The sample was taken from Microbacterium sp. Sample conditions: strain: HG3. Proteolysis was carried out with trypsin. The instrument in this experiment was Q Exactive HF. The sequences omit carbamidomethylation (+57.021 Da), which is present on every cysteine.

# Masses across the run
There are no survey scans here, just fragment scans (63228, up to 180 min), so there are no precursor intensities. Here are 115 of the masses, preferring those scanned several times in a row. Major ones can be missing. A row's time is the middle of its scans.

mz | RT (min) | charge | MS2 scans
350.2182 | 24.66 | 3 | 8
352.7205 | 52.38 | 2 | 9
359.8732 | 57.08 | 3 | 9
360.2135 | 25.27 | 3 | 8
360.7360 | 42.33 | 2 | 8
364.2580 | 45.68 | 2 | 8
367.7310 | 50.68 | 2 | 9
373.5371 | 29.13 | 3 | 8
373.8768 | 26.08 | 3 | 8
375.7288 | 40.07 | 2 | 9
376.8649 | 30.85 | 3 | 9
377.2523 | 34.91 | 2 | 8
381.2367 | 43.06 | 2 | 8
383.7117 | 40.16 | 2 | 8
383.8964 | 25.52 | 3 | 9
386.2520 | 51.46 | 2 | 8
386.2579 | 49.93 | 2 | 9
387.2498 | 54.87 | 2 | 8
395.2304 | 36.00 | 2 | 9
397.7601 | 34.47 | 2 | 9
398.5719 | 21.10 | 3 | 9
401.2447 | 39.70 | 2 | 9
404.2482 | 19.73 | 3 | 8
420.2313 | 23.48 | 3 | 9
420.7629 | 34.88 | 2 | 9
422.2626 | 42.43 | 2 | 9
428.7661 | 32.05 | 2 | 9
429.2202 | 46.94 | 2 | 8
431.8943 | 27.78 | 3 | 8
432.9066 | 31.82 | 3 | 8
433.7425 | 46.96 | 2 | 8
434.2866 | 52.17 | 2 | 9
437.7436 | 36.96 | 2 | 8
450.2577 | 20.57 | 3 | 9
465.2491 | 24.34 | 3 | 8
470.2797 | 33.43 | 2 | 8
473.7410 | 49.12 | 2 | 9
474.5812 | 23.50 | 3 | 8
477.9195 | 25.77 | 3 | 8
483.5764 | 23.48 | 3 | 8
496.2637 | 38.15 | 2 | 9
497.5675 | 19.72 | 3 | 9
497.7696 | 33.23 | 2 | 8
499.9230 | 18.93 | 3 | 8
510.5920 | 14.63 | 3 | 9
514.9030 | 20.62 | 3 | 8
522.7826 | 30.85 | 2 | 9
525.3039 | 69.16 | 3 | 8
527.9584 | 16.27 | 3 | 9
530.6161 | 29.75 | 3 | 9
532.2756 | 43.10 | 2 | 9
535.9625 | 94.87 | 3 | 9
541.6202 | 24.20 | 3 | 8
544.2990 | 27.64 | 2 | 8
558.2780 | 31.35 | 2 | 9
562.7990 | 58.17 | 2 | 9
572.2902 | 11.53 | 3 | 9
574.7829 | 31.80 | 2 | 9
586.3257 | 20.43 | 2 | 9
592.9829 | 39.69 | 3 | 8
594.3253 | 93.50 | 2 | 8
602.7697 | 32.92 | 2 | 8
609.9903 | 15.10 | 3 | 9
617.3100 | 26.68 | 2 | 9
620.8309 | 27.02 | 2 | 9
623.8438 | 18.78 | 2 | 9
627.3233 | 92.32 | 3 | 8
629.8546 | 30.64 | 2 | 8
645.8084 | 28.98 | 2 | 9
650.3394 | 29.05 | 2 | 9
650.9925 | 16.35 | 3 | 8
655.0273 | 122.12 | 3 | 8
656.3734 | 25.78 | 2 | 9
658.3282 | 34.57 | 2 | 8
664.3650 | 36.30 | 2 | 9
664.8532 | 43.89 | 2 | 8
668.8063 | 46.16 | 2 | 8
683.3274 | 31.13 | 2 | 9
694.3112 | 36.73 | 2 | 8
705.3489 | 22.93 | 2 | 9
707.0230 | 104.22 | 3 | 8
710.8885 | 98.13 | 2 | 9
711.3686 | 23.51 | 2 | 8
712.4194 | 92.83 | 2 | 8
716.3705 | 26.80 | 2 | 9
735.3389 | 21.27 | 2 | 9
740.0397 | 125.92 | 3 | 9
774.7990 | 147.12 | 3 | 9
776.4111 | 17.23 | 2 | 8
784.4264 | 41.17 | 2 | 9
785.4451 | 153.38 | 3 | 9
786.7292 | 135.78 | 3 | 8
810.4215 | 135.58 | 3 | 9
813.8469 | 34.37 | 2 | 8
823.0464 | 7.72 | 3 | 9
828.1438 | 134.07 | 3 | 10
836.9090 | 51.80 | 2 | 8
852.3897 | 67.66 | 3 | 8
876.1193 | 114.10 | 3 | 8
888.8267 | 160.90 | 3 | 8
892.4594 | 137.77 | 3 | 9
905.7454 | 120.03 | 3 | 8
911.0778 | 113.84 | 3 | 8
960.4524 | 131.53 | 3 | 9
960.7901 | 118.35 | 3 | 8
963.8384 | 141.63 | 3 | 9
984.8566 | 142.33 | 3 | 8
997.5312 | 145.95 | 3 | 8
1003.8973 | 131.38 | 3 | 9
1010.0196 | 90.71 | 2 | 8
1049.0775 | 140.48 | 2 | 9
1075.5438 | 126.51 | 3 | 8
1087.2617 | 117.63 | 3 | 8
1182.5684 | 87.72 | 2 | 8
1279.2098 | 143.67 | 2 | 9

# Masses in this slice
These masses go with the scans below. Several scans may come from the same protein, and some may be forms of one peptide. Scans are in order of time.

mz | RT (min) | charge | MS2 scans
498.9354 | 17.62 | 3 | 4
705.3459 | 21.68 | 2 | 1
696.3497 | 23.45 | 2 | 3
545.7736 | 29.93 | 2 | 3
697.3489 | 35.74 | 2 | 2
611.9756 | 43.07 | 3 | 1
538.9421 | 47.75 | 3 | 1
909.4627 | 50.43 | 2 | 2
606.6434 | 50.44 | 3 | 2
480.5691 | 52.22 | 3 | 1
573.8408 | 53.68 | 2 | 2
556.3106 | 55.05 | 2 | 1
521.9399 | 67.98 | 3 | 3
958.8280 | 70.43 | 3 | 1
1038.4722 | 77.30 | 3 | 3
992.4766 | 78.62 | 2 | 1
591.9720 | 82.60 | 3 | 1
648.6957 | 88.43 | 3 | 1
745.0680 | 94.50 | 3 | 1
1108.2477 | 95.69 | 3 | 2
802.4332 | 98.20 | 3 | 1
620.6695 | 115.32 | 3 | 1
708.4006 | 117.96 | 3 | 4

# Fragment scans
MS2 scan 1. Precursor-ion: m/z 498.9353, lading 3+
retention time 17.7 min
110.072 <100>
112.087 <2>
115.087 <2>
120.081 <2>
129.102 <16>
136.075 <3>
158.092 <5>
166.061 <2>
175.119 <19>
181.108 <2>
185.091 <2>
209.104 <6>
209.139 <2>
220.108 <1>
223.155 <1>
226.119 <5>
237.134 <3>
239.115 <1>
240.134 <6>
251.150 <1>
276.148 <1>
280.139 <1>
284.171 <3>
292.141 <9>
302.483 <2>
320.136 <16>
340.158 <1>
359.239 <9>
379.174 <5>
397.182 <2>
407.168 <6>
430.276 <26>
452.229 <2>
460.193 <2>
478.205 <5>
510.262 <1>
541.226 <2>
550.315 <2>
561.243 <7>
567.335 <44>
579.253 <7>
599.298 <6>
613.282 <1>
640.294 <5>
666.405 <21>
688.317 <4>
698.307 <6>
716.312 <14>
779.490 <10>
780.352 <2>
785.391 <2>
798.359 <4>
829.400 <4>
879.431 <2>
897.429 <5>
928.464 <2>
Fragment annotation: y1 +R at 175.119 | y3 +AL at 359.239 | y4 +A at 430.276 | y5 +H at 567.335 | y5 2+ at 284.171 | y6 +V at 666.405 | y7 +L at 779.490 | b3 +[Gln->pyro-Glu]-QAH at 320.136 | b4 +S at 407.168 | b5 +A at 478.205 | b6 +T at 579.253 | b7 +H at 716.312 | b8 +L at 829.400 | b9 +V at 928.464 | y1-NH3 at 158.092 | y5-NH3 at 550.315 | b5-H2O at 460.193 | b6-H2O at 561.243 | b7-H2O at 698.307 | a3 at 292.141 | a4 at 379.174 | a7 at 688.317 | int. AH-CO at 181.108 | int. AH at 209.104 | int. VH-CO at 209.139 | int. HL-CO at 223.155 | int. VH at 237.134 | int. TH at 239.115 | int. HL at 251.150 | int. HAA at 280.139 | int. HSAT at 397.182 | Imm-H at 110.072 | Imm-R-NH3 at 112.087
Interpretation: [Gln->pyro-Glu]-QAHSATHLVHAALR 90% / [Gln->pyro-Glu]-QAHSATHLVHAAIR 5%

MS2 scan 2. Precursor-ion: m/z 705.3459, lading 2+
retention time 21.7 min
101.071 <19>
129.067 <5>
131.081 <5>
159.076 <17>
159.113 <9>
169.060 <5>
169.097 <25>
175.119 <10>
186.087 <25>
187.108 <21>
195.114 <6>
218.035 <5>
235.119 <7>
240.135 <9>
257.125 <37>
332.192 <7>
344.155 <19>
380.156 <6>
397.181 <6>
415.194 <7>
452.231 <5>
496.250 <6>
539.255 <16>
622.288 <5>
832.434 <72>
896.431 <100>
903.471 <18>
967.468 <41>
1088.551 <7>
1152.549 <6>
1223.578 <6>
Fragment annotation: y1 +R at 175.119 | y3 +YN at 452.231 | y4 +S at 539.255 | y7 +PIM[Oxidation] at 896.431 | y8 +A at 967.468 | y10 +GQ at 1152.549 | y11 +A at 1223.578 | b2 +VS at 187.108 | y7-CH4SO at 832.434 | y8-CH4SO at 903.471 | y10-CH4SO at 1088.551 | b2-H2O at 169.097 | b3-H2O at 240.135 | b6-H2O at 496.250 | a2 at 159.113 | int. AG at 129.067 | int. SA-CO at 131.081 | int. SA at 159.076 | int. GQ at 186.087 | int. AGQ at 257.125 | int. SAGQ at 344.155 | Imm-Q at 101.071
Interpretation: VSAGQAPIM[Oxidation]SYNR 99%

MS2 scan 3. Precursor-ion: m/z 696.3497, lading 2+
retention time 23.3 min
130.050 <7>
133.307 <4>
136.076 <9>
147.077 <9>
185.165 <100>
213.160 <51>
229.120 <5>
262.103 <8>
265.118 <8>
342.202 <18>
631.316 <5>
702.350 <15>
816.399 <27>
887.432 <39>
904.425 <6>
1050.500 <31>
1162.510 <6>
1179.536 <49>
Fragment annotation: y1 +Q at 147.077 | y2 +D at 262.103 | y5 +NRV at 631.316 | y6 +A at 702.350 | y7 +N at 816.399 | y8 +A at 887.432 | y9 +Y at 1050.500 | y10 +E at 1179.536 | b2 +IV at 213.160 | b3 +E at 342.202 | y1-NH3 at 130.050 | y10-NH3 at 1162.510 | a2 at 185.165 | int. VE at 229.120 | Imm-Y at 136.076
Interpretation: IVEYANANRVDQ 99%

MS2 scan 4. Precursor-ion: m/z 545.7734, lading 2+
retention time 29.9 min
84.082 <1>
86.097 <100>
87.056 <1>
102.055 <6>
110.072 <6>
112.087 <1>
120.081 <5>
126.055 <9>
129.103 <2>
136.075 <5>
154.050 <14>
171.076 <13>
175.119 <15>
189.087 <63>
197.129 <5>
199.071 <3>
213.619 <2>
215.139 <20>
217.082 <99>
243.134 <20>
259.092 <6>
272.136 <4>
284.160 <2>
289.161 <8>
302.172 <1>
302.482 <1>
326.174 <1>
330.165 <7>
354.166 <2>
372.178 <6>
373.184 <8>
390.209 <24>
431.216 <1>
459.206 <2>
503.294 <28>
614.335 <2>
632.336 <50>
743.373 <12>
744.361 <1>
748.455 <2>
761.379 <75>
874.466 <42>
Fragment annotation: y1 +R at 175.119 | y2 +N at 289.161 | y3 +T at 390.209 | y4 +I at 503.294 | y5 +E at 632.336 | y6 +E at 761.379 | y7 +I at 874.466 | b2 +SE at 217.082 | b3 +I at 330.165 | b4 +E at 459.206 | y2-NH3 at 272.136 | y3-NH3 at 373.184 | y6-H2O at 743.373 | b2-H2O at 199.071 | a2 at 189.087 | a3 at 302.172 | a4 at 431.216 | int. IT-H2O at 197.129 | int. IT at 215.139 | int. EI at 243.134 | int. EE at 259.092 | int. EIE-H2O at 354.166 | int. EIE at 372.178 | Imm-L/I at 86.097 | Imm-N at 87.056 | Imm-E at 102.055 | Imm-R-NH3 at 112.087
Interpretation: SEIEEITNR 99%

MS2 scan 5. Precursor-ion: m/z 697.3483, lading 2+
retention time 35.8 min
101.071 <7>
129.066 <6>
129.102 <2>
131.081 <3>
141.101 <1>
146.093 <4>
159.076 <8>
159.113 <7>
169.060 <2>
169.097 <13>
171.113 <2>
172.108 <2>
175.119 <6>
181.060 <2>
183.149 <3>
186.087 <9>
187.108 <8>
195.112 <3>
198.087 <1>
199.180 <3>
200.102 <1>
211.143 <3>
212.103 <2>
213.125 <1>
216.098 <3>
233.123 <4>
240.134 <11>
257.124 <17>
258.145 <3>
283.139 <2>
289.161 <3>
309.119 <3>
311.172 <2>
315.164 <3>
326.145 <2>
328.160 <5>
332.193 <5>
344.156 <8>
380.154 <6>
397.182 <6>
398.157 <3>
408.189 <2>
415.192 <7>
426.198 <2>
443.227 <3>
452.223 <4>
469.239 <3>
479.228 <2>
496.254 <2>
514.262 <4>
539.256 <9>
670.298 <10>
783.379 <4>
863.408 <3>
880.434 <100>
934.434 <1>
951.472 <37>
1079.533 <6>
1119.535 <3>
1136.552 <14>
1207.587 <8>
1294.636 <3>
Relative to scan 2, this peptide measures about 16.00 Da lighter. The peaks in common include scan 2's b2, y1, y3 and y4. Shifted by that mass: that scan's y7 to 880.434, y8 to 951.472, y10 to 1136.552, y11 to 1207.587.
Fragment annotation: y1 +R at 175.119 | y2 +N at 289.161 | y3 +Y at 452.223 | y4 +S at 539.256 | y5 +M at 670.298 | y6 +I at 783.379 | y7 +P at 880.434 | y8 +A at 951.472 | y9 +Q at 1079.533 | y10 +G at 1136.552 | y11 +A at 1207.587 | y12 +S at 1294.636 | b2 +VS at 187.108 | b3 +A at 258.145 | b4 +G at 315.164 | b5 +Q at 443.227 | b6 +A at 514.262 | y7-NH3 at 863.408 | y8-NH3 at 934.434 | y10-NH3 at 1119.535 | b2-H2O at 169.097 | b3-H2O at 240.134 | b5-NH3 at 426.198 | b6-H2O at 496.254 | a2 at 159.113 | int. AG at 129.066 | int. SA-CO at 131.081 | int. SA at 159.076 | int. QA-CO at 172.108 | int. PI-CO at 183.149 | int. GQ at 186.087 | int. SAG-H2O at 198.087 | int. QA at 200.102 | int. PI at 211.143 | int. SAG at 216.098 | int. AGQ at 257.124 | int. AGQA at 328.160 | int. SAGQ at 344.156 | Imm-Q at 101.071
Interpretation: VSAGQAPIMSYNR 99%

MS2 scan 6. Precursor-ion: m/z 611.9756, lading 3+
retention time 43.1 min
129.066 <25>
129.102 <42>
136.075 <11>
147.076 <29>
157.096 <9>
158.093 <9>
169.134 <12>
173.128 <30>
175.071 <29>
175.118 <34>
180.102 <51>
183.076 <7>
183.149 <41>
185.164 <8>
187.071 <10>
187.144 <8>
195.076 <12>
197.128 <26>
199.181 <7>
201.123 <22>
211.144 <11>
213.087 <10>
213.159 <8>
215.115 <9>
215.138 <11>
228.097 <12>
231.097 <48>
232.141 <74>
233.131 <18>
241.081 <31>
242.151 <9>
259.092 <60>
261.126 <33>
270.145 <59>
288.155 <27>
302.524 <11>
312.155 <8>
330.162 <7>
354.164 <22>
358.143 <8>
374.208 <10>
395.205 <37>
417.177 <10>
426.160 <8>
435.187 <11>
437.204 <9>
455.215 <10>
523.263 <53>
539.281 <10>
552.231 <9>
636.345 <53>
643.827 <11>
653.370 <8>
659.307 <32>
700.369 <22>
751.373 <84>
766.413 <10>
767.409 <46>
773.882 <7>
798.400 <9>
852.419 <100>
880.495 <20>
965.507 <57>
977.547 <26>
Fragment annotation: y1 +R at 175.118 | y2 +G at 232.141 | y6 at 659.307 | y6 2+ at 330.162 | y12 2+ at 643.827 | y13 2+ +L at 700.369 | y14 2+ +M[Oxidation] at 773.882 | b2 +SS at 175.071 | b3 +L at 288.155 | b4 +M[Oxidation] at 435.187 | y1-NH3 at 158.093 | y2-NH3 at 215.115 | b3-H2O at 270.145 | b4-H2O at 417.177 | a2 at 147.076 | int. LM[Oxidation]L at 374.208
Interpretation: SSLM[Oxidation]LLSDGVRPSNEGR 90%

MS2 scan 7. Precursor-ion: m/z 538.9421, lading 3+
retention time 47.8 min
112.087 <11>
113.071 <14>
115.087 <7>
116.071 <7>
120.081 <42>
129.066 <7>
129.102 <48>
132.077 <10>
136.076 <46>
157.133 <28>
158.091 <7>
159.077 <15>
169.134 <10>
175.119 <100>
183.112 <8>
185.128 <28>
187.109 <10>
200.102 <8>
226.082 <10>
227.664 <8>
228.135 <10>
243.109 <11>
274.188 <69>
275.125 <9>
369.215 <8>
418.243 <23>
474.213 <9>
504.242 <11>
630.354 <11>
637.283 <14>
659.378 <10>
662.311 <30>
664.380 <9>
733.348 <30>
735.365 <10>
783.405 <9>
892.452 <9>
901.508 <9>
Fragment annotation: y1 +R at 175.119 | y2 +V at 274.188 | y4 +DD at 504.242 | y6 +SA at 662.311 | y7 +A at 733.348 | b2 +LA at 185.128 | b8 at 783.405 | y1-NH3 at 158.091 | a2 at 157.133 | int. AS at 159.077 | int. AQ at 200.102 | int. NL at 228.135 | int. QN at 243.109 | Imm-R-NH3 at 112.087
Interpretation: LAAQNLGDVASADDVR 90%

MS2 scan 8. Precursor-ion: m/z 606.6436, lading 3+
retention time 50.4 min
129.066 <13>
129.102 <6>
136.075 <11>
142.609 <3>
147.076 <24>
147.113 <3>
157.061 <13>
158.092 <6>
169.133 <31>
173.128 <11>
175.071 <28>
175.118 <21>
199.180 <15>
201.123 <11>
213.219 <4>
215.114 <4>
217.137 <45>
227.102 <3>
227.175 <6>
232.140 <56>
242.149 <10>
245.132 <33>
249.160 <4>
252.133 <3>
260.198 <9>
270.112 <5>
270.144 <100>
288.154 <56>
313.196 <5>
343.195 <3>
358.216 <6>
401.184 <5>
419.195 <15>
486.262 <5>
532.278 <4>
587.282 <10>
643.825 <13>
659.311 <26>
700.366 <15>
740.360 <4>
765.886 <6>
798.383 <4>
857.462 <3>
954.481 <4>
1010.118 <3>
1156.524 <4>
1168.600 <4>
Compared with scan 6, this peptide measures about 16.00 Da lighter. The peaks in common include scan 6's b2, b3, y1, y2, y6, y12 2+ and y13 2+. Shifted by that mass, divided by the ion's charge: that scan's b4 to 419.195, y14 2+ to 765.886.
Fragment annotation: y1 +R at 175.118 | y2 +G at 232.140 | y6 at 659.311 | y11 2+ at 587.282 | y12 2+ +L at 643.825 | y13 2+ +L at 700.366 | y14 2+ +M at 765.886 | b2 +SS at 175.071 | b3 +L at 288.154 | b4 +M at 419.195 | b5 +L at 532.278 | y1-NH3 at 158.092 | y2-NH3 at 215.114 | y7-NH3 at 798.383 | y9-NH3 at 954.481 | y11-NH3 at 1156.524 | b2-H2O at 157.061 | b3-H2O at 270.144 | b4-H2O at 401.184 | a2 at 147.076 | int. SL-CO at 173.128 | int. LL-CO at 199.180 | int. SL at 201.123 | int. LM-CO at 217.137 | int. LL at 227.175 | int. LM at 245.132 | int. GVR at 313.196 | int. LML at 358.216
Interpretation: SSLMLLSDGVRPSNEGR 99%

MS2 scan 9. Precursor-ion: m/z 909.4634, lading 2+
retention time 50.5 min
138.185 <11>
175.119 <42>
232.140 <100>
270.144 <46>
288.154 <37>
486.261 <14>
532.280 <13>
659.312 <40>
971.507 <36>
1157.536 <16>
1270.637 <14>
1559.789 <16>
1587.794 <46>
Same neutral mass as scan 8, in a different charge state and at about the same time. Shared peaks include scan 8's b3, b5, y1, y2 and y6.
Fragment annotation: y1 +R at 175.119 | y2 +G at 232.140 | y6 at 659.312 | y9 +GVR at 971.507 | y9 2+ at 486.261 | b3 +SSL at 288.154 | b5 +ML at 532.280 | b3-H2O at 270.144
Interpretation: SSLMLLSDGVRPSNEGR 90%

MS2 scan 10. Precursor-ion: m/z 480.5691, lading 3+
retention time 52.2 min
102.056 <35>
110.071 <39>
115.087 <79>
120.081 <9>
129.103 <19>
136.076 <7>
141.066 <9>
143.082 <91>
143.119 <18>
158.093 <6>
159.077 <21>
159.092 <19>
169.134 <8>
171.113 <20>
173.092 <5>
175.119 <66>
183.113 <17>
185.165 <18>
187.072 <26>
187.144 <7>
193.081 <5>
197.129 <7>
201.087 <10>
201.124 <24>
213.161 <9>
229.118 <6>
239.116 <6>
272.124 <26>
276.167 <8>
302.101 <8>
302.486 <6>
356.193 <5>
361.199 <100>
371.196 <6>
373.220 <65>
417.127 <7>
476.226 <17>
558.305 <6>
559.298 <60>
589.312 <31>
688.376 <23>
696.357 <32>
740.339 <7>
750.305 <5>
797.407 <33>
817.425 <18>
Fragment annotation: y1 +R at 175.119 | y2 +T at 276.167 | y3 +P at 373.220 | y4 +W at 559.298 | y5 +H at 696.357 | y6 +T at 797.407 | b2 +IG at 171.113 | y1-NH3 at 158.093 | y3-NH3 at 356.193 | a2 at 143.119 | int. GED at 302.101 | int. GEDD at 417.127 | Imm-E at 102.056 | Imm-H at 110.071 | Imm-W at 159.092
Interpretation: IGEDDLTHWPTR 99%
Probable second peptide in the scan: AAEVLDWR (2+), giving b2 at 143.082 | b3 at 272.124 | y2 at 361.199 | b4 at 371.196 | y3 at 476.226 | y4 at 589.312 | y5 at 688.376 | y6 at 817.425

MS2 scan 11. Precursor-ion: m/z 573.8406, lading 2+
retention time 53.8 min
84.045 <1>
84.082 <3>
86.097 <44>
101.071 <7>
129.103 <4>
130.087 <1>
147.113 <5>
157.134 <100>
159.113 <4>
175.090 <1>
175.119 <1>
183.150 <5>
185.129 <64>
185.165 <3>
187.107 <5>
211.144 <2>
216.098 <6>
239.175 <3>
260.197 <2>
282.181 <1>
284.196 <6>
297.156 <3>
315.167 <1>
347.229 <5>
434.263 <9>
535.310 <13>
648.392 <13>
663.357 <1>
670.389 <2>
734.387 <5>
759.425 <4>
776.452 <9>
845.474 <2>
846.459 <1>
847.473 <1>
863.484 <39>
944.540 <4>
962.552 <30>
Fragment annotation: y1 +K at 147.113 | y2 +L at 260.197 | y3 +S at 347.229 | y4 +S at 434.263 | y5 +T at 535.310 | y6 +L at 648.392 | y7 +Q at 776.452 | y8 +S at 863.484 | y9 +V at 962.552 | b2 +AI at 185.129 | b3 +V at 284.196 | y1-H2O at 129.103 | y1-NH3 at 130.087 | y7-NH3 at 759.425 | y8-H2O at 845.474 | y8-NH3 at 846.459 | y9-H2O at 944.540 | a2 at 157.134 | int. VS-CO at 159.113 | int. VS at 187.107 | int. SQ at 216.098 | int. VSQ-H2O at 297.156 | int. VSQ at 315.167 | Imm-Q-NH3 at 84.045 | Imm-K-NH3 at 84.082 | Imm-L/I at 86.097 | Imm-Q at 101.071
Interpretation: AIVSQLTSSLK 50% / ALVSQLTSSLK 50%

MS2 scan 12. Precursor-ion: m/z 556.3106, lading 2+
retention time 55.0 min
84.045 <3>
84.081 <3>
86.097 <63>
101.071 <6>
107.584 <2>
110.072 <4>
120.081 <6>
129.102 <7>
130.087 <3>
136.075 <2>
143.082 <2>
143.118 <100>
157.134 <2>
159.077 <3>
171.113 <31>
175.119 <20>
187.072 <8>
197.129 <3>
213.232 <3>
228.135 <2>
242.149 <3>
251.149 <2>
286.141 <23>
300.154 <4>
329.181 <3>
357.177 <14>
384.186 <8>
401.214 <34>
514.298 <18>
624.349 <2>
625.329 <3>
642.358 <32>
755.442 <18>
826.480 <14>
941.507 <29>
Fragment annotation: y1 +R at 175.119 | y3 +PE at 401.214 | y4 +I at 514.298 | y5 +Q at 642.358 | y6 +L at 755.442 | y7 +A at 826.480 | y8 +D at 941.507 | b2 +GI at 171.113 | b3 +D at 286.141 | b4 +A at 357.177 | y3-NH3 at 384.186 | y5-H2O at 624.349 | y5-NH3 at 625.329 | a2 at 143.118 | a4 at 329.181 | int. DA-CO at 159.077 | int. DA at 187.072 | int. LQ at 242.149 | int. IDA at 300.154 | Imm-E-H2O at 84.045 | Imm-L/I at 86.097 | Imm-Q at 101.071
Interpretation: GIDALQIPER 95%

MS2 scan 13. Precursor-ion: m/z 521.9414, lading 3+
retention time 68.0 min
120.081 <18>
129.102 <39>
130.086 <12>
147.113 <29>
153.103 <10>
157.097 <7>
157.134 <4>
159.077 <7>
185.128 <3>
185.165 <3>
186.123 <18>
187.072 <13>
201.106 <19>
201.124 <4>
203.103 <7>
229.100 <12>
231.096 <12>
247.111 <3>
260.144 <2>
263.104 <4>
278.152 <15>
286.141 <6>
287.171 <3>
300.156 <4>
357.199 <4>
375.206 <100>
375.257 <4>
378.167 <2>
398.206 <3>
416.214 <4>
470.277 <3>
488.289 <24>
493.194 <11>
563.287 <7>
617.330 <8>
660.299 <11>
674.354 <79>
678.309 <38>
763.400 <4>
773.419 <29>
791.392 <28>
Fragment annotation: y1 +K at 147.113 | y2 +M at 278.152 | y3 +P at 375.206 | y4 +L at 488.289 | y5 +E at 617.330 | y6 +G at 674.354 | y7 +V at 773.419 | b2 +GK at 186.123 | b3 +T at 287.171 | b4 +E at 416.214 | b5 +F at 563.287 | b6 +D at 678.309 | b7 +I at 791.392 | y1-H2O at 129.102 | y1-NH3 at 130.086 | y2-H2O at 260.144 | y4-H2O at 470.277 | b4-H2O at 398.206 | b6-H2O at 660.299 | a7 at 763.400 | int. VG at 157.097 | int. GE-CO at 159.077 | int. GE at 187.072 | int. PM-CO at 201.106 | int. TE-CO at 203.103 | int. PM at 229.100 | int. TE at 231.096 | int. FD at 263.104 | int. VGE at 286.141 | int. GEL at 300.156 | int. TEF at 378.167 | int. TEFD at 493.194 | Imm-F at 120.081
Interpretation: GKTEFDIVGELPMK 99%

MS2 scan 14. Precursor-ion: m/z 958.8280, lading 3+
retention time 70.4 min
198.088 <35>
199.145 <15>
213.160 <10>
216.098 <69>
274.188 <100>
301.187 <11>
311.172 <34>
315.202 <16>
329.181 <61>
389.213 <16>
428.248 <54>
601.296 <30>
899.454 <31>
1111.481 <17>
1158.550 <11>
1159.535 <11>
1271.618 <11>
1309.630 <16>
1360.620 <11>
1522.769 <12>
Fragment annotation: y2 +VR at 274.188 | y3 +D at 389.213 | y5 +PD at 601.296 | y9 at 899.454 | y12 +GSD at 1158.550 | y13 +L at 1271.618 | b2 +NT at 216.098 | b3 +I at 329.181 | b4 +V at 428.248 | b2-H2O at 198.088 | b3-H2O at 311.172 | a3 at 301.187 | int. IV at 213.160
Interpretation: NTIVIMTSNIGAHHLLGSDGGAIPDDVR selected as M+1 85%

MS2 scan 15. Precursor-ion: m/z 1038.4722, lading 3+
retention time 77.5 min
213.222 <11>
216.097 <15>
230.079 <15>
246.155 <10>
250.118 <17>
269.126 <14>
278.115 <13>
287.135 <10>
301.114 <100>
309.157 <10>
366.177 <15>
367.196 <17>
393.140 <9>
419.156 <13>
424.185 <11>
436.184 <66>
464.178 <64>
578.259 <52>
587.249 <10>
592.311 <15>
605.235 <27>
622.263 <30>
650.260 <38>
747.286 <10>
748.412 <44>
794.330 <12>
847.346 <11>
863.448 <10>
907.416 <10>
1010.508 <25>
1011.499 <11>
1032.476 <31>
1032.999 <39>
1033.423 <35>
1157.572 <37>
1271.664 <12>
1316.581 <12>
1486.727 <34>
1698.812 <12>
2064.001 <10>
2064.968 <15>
Fragment annotation: y3 +YGK at 367.196 | y6 +GPA at 592.311 | y7 +R at 748.412 | y8 +D at 863.448 | y9 +F at 1010.508 | y10 +F at 1157.572 | y13 +SEI at 1486.727 | y15 +PD at 1698.812 | y20 at 2064.001 | b3 +ADN at 301.114 | b4 +Y at 464.178 | b5 +W at 650.260 | b6-NH3 at 747.286 | b7-H2O at 847.346 | a4 at 436.184 | a5 at 622.263 | int. NT at 216.097 | int. DN at 230.079 | int. NY-CO at 250.118 | int. GPGG at 269.126 | int. NY at 278.115 | int. TGQ at 287.135 | int. PGPG at 309.157 | int. PGPGG at 366.177 | int. DNY at 393.140 | int. PGGPD at 424.185
Interpretation: ADNYWNTGQPGPGGPDSEIFFDRGPAYGK 90%

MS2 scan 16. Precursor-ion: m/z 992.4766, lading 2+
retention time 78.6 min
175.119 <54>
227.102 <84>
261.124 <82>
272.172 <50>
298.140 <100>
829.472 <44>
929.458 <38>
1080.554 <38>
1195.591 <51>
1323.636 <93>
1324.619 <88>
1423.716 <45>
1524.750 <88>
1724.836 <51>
Fragment annotation: y1 +R at 175.119 | y7 at 829.472 | y11 at 1323.636 | b2 +YP at 261.124 | int. PEA at 298.140
Interpretation: YPEATVEDSYAIQGVWR 90%

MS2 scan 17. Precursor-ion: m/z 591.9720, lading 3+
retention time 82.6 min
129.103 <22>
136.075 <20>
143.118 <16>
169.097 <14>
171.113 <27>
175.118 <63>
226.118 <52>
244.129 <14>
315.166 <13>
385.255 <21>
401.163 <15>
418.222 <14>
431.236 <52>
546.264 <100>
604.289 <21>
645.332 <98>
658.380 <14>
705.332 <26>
Fragment annotation: y1 +R at 175.118 | y4 +AAN at 431.236 | y5 +D at 546.264 | y6 +V at 645.332 | b3 +GSV at 244.129 | b4 +A at 315.166 | b3-H2O at 226.118 | int. VA-CO at 143.118 | int. VA at 171.113
Interpretation: GSVAVDDIATTVVDAANR 90%

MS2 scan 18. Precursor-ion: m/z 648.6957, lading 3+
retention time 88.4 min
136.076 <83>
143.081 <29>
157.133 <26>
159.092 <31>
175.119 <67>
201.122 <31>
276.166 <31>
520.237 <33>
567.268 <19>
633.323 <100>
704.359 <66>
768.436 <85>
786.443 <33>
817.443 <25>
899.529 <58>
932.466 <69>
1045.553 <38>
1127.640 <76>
Fragment annotation: y1 +R at 175.119 | y2 +T at 276.166 | y4 +DE at 520.237 | y5 +L at 633.323 | y6 +A at 704.359 | y7 +L at 817.443 | y8 +D at 932.466 | y9 +L at 1045.553 | b8 at 786.443 | b9 +I at 899.529 | b11 +LD at 1127.640 | b8-H2O at 768.436
Interpretation: RTLVAGSTILDLALDETR 99%

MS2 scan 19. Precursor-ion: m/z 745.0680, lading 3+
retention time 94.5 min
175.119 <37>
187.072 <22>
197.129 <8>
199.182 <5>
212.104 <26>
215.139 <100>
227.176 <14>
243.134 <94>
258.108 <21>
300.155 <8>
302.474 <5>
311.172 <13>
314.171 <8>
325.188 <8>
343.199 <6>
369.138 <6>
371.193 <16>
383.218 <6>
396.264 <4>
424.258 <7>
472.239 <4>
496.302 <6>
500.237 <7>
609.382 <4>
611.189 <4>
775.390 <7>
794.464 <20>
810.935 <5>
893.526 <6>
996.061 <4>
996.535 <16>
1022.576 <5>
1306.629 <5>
Fragment annotation: y1 +R at 175.119 | y6 at 775.390 | y14 2+ at 810.935 | b2 +LE at 243.134 | b3 +A at 314.171 | b4 +G at 371.193 | b5 +E at 500.237 | y11-NH3 at 1306.629 | a2 at 215.139 | a4 at 343.199 | a5 at 472.239 | int. GE at 187.072 | int. II-CO at 199.182 | int. II at 227.176 | int. EAG at 258.108 | int. GEI at 300.155
Interpretation: LEAGEIILAGSFTRPMWVSR 90%

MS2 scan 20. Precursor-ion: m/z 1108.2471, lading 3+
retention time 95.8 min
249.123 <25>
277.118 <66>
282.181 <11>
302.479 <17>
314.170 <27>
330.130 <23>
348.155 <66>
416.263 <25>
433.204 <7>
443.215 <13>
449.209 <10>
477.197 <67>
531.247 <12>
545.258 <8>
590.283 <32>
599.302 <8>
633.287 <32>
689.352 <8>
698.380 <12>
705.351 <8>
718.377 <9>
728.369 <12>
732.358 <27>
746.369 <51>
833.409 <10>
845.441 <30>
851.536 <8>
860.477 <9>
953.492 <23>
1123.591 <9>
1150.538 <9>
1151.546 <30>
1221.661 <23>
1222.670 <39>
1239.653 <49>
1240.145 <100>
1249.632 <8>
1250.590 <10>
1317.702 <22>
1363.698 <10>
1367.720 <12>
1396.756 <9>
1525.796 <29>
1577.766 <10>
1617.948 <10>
Fragment annotation: y4 at 416.263 | y8 at 860.477 | y13 at 1396.756 | y14 +E at 1525.796 | y24 2+ at 1239.653 | y26 2+ +GV at 1317.702 | b2 +FE at 277.118 | b3 +A at 348.155 | b4 +E at 477.197 | b5 +I at 590.283 | b6 +V at 689.352 | b7 +G at 746.369 | b8 +V at 845.441 | b7-H2O at 728.369 | a2 at 249.123 | a7 at 718.377 | int. AEI at 314.170 | int. EAE at 330.130 | int. EAEI at 443.215 | y24 2+ isotope at 1240.145
Interpretation: FEAEIVGVPVGSGEVLVDEGPRPETTLEGLAR 90%

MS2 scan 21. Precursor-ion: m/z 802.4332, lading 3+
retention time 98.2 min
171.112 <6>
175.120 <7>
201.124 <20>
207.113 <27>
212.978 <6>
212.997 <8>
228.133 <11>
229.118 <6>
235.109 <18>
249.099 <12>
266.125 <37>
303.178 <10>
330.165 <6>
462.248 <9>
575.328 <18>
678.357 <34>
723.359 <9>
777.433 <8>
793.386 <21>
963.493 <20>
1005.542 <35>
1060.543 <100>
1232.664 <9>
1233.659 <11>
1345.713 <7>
Fragment annotation: y1 +R at 175.120 | y6 at 678.357 | y7 +D at 793.386 | y9 +GI at 963.493 | y10 +P at 1060.543 | b2 +HQ at 266.125 | b4 +PV at 462.248 | b5 +I at 575.328 | b7 +TT at 777.433 | b9 +LD at 1005.542 | b11 +IN at 1232.664 | b2-NH3 at 249.099 | int. GI at 171.112 | int. LD-CO at 201.124 | int. IN at 228.133 | int. LD at 229.118 | int. TLD at 330.165 | b11 isotope at 1233.659
Interpretation: HQPVITTLDINLPGIDGFEVAR 99%

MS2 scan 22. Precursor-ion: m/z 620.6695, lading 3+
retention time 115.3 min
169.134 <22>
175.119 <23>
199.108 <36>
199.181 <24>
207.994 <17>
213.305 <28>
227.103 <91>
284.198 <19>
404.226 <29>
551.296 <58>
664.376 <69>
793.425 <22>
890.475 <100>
Fragment annotation: y1 +R at 175.119 | y4 +AAS at 404.226 | y5 +F at 551.296 | y6 +L at 664.376 | y7 +E at 793.425 | y8 +P at 890.475 | b3 +LLG at 284.198 | a2 at 199.181 | int. EP-CO at 199.108 | int. EP at 227.103
Interpretation: LLGVDEPVFPELFAASR 90%

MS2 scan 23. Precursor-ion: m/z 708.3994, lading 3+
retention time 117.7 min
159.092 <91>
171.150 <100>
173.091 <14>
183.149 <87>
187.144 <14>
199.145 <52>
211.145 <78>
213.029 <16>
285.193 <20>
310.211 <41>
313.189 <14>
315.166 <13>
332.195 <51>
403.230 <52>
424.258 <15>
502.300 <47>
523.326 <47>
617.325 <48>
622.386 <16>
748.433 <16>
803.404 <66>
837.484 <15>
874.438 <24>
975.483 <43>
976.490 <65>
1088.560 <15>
Fragment annotation: y3 +NAK at 332.195 | y4 +A at 403.230 | y5 +V at 502.300 | y6 +D at 617.325 | y7 +W at 803.404 | y8 +A at 874.438 | y9 +T at 975.483 | y10 +L at 1088.560 | b2 +VV at 199.145 | b7 at 622.386 | y3-NH3 at 315.166 | a2 at 171.150 | int. TA at 173.091 | int. PI-CO at 183.149 | int. PI at 211.145 | int. VPI at 310.211 | int. VGGV at 313.189 | int. PIVGG at 424.258 | int. PIVGGV at 523.326 | Imm-W at 159.092
Interpretation: VVPIVGGVVGSALTAWDVANAK 90%

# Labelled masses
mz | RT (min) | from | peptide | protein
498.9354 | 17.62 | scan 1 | [Gln->pyro-Glu]-QAHSATHLVHAALR | alaS
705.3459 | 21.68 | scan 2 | VSAGQAPIM[Oxidation]SYNR | -
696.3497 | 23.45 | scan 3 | IVEYANANRVDQ | -
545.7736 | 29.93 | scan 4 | SEIEEITNR | alaS
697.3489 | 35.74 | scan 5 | VSAGQAPIMSYNR | -
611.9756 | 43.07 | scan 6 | SSLM[Oxidation]LLSDGVRPSNEGR | alaS
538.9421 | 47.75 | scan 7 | LAAQNLGDVASADDVR | alaS
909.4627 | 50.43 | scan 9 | SSLMLLSDGVRPSNEGR | alaS
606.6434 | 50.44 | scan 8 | SSLMLLSDGVRPSNEGR | alaS
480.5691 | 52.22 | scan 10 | IGEDDLTHWPTR | -
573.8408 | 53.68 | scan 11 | AIVSQLTSSLK (I or L uncertain) | alaS
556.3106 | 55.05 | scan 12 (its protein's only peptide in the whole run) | GIDALQIPER | Glycerophosphodiester phosphodiesterase (A0A147F9W9) (rests on one peptide)
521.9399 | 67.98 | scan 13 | GKTEFDIVGELPMK | alaS
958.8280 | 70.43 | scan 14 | NTIVIMTSNIGAHHLLGSDGGAIPDDVR selected as M+1 | -
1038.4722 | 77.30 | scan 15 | ADNYWNTGQPGPGGPDSEIFFDRGPAYGK | alaS
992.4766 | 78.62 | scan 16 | YPEATVEDSYAIQGVWR | Fumarylacetoacetate hydrolase family protein (A0ACD4B9J6)
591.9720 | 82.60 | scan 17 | GSVAVDDIATTVVDAANR | -
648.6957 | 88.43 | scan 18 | RTLVAGSTILDLALDETR | alaS
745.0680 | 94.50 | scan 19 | LEAGEIILAGSFTRPMWVSR | Fumarylacetoacetate hydrolase family protein (A0ACD4B9J6)
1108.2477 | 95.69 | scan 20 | FEAEIVGVPVGSGEVLVDEGPRPETTLEGLAR | -
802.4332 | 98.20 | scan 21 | HQPVITTLDINLPGIDGFEVAR | -
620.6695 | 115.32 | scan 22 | LLGVDEPVFPELFAASR | alaS
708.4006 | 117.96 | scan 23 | VVPIVGGVVGSALTAWDVANAK | -

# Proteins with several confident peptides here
- Scans 1, 4, 6, 7, 8, 9, 11, 13, 15, 18 and 22: 9 peptides of Alanine--tRNA ligase (alaS, A0AAJ5VE48, Microbacterium maritypicum). These scans cover residues 156-184, 213-226, 287-303, 320-336, 366-383, 569-582, 617-625, 720-730 and 781-796 of its 886 residues.
- Scans 16 and 19: 2 peptides of Fumarylacetoacetate hydrolase family protein (NMQ05_05650, A0ACD4B9J6, Microbacterium maritypicum). These scans cover residues 31-47 and 223-242 of its 261 residues.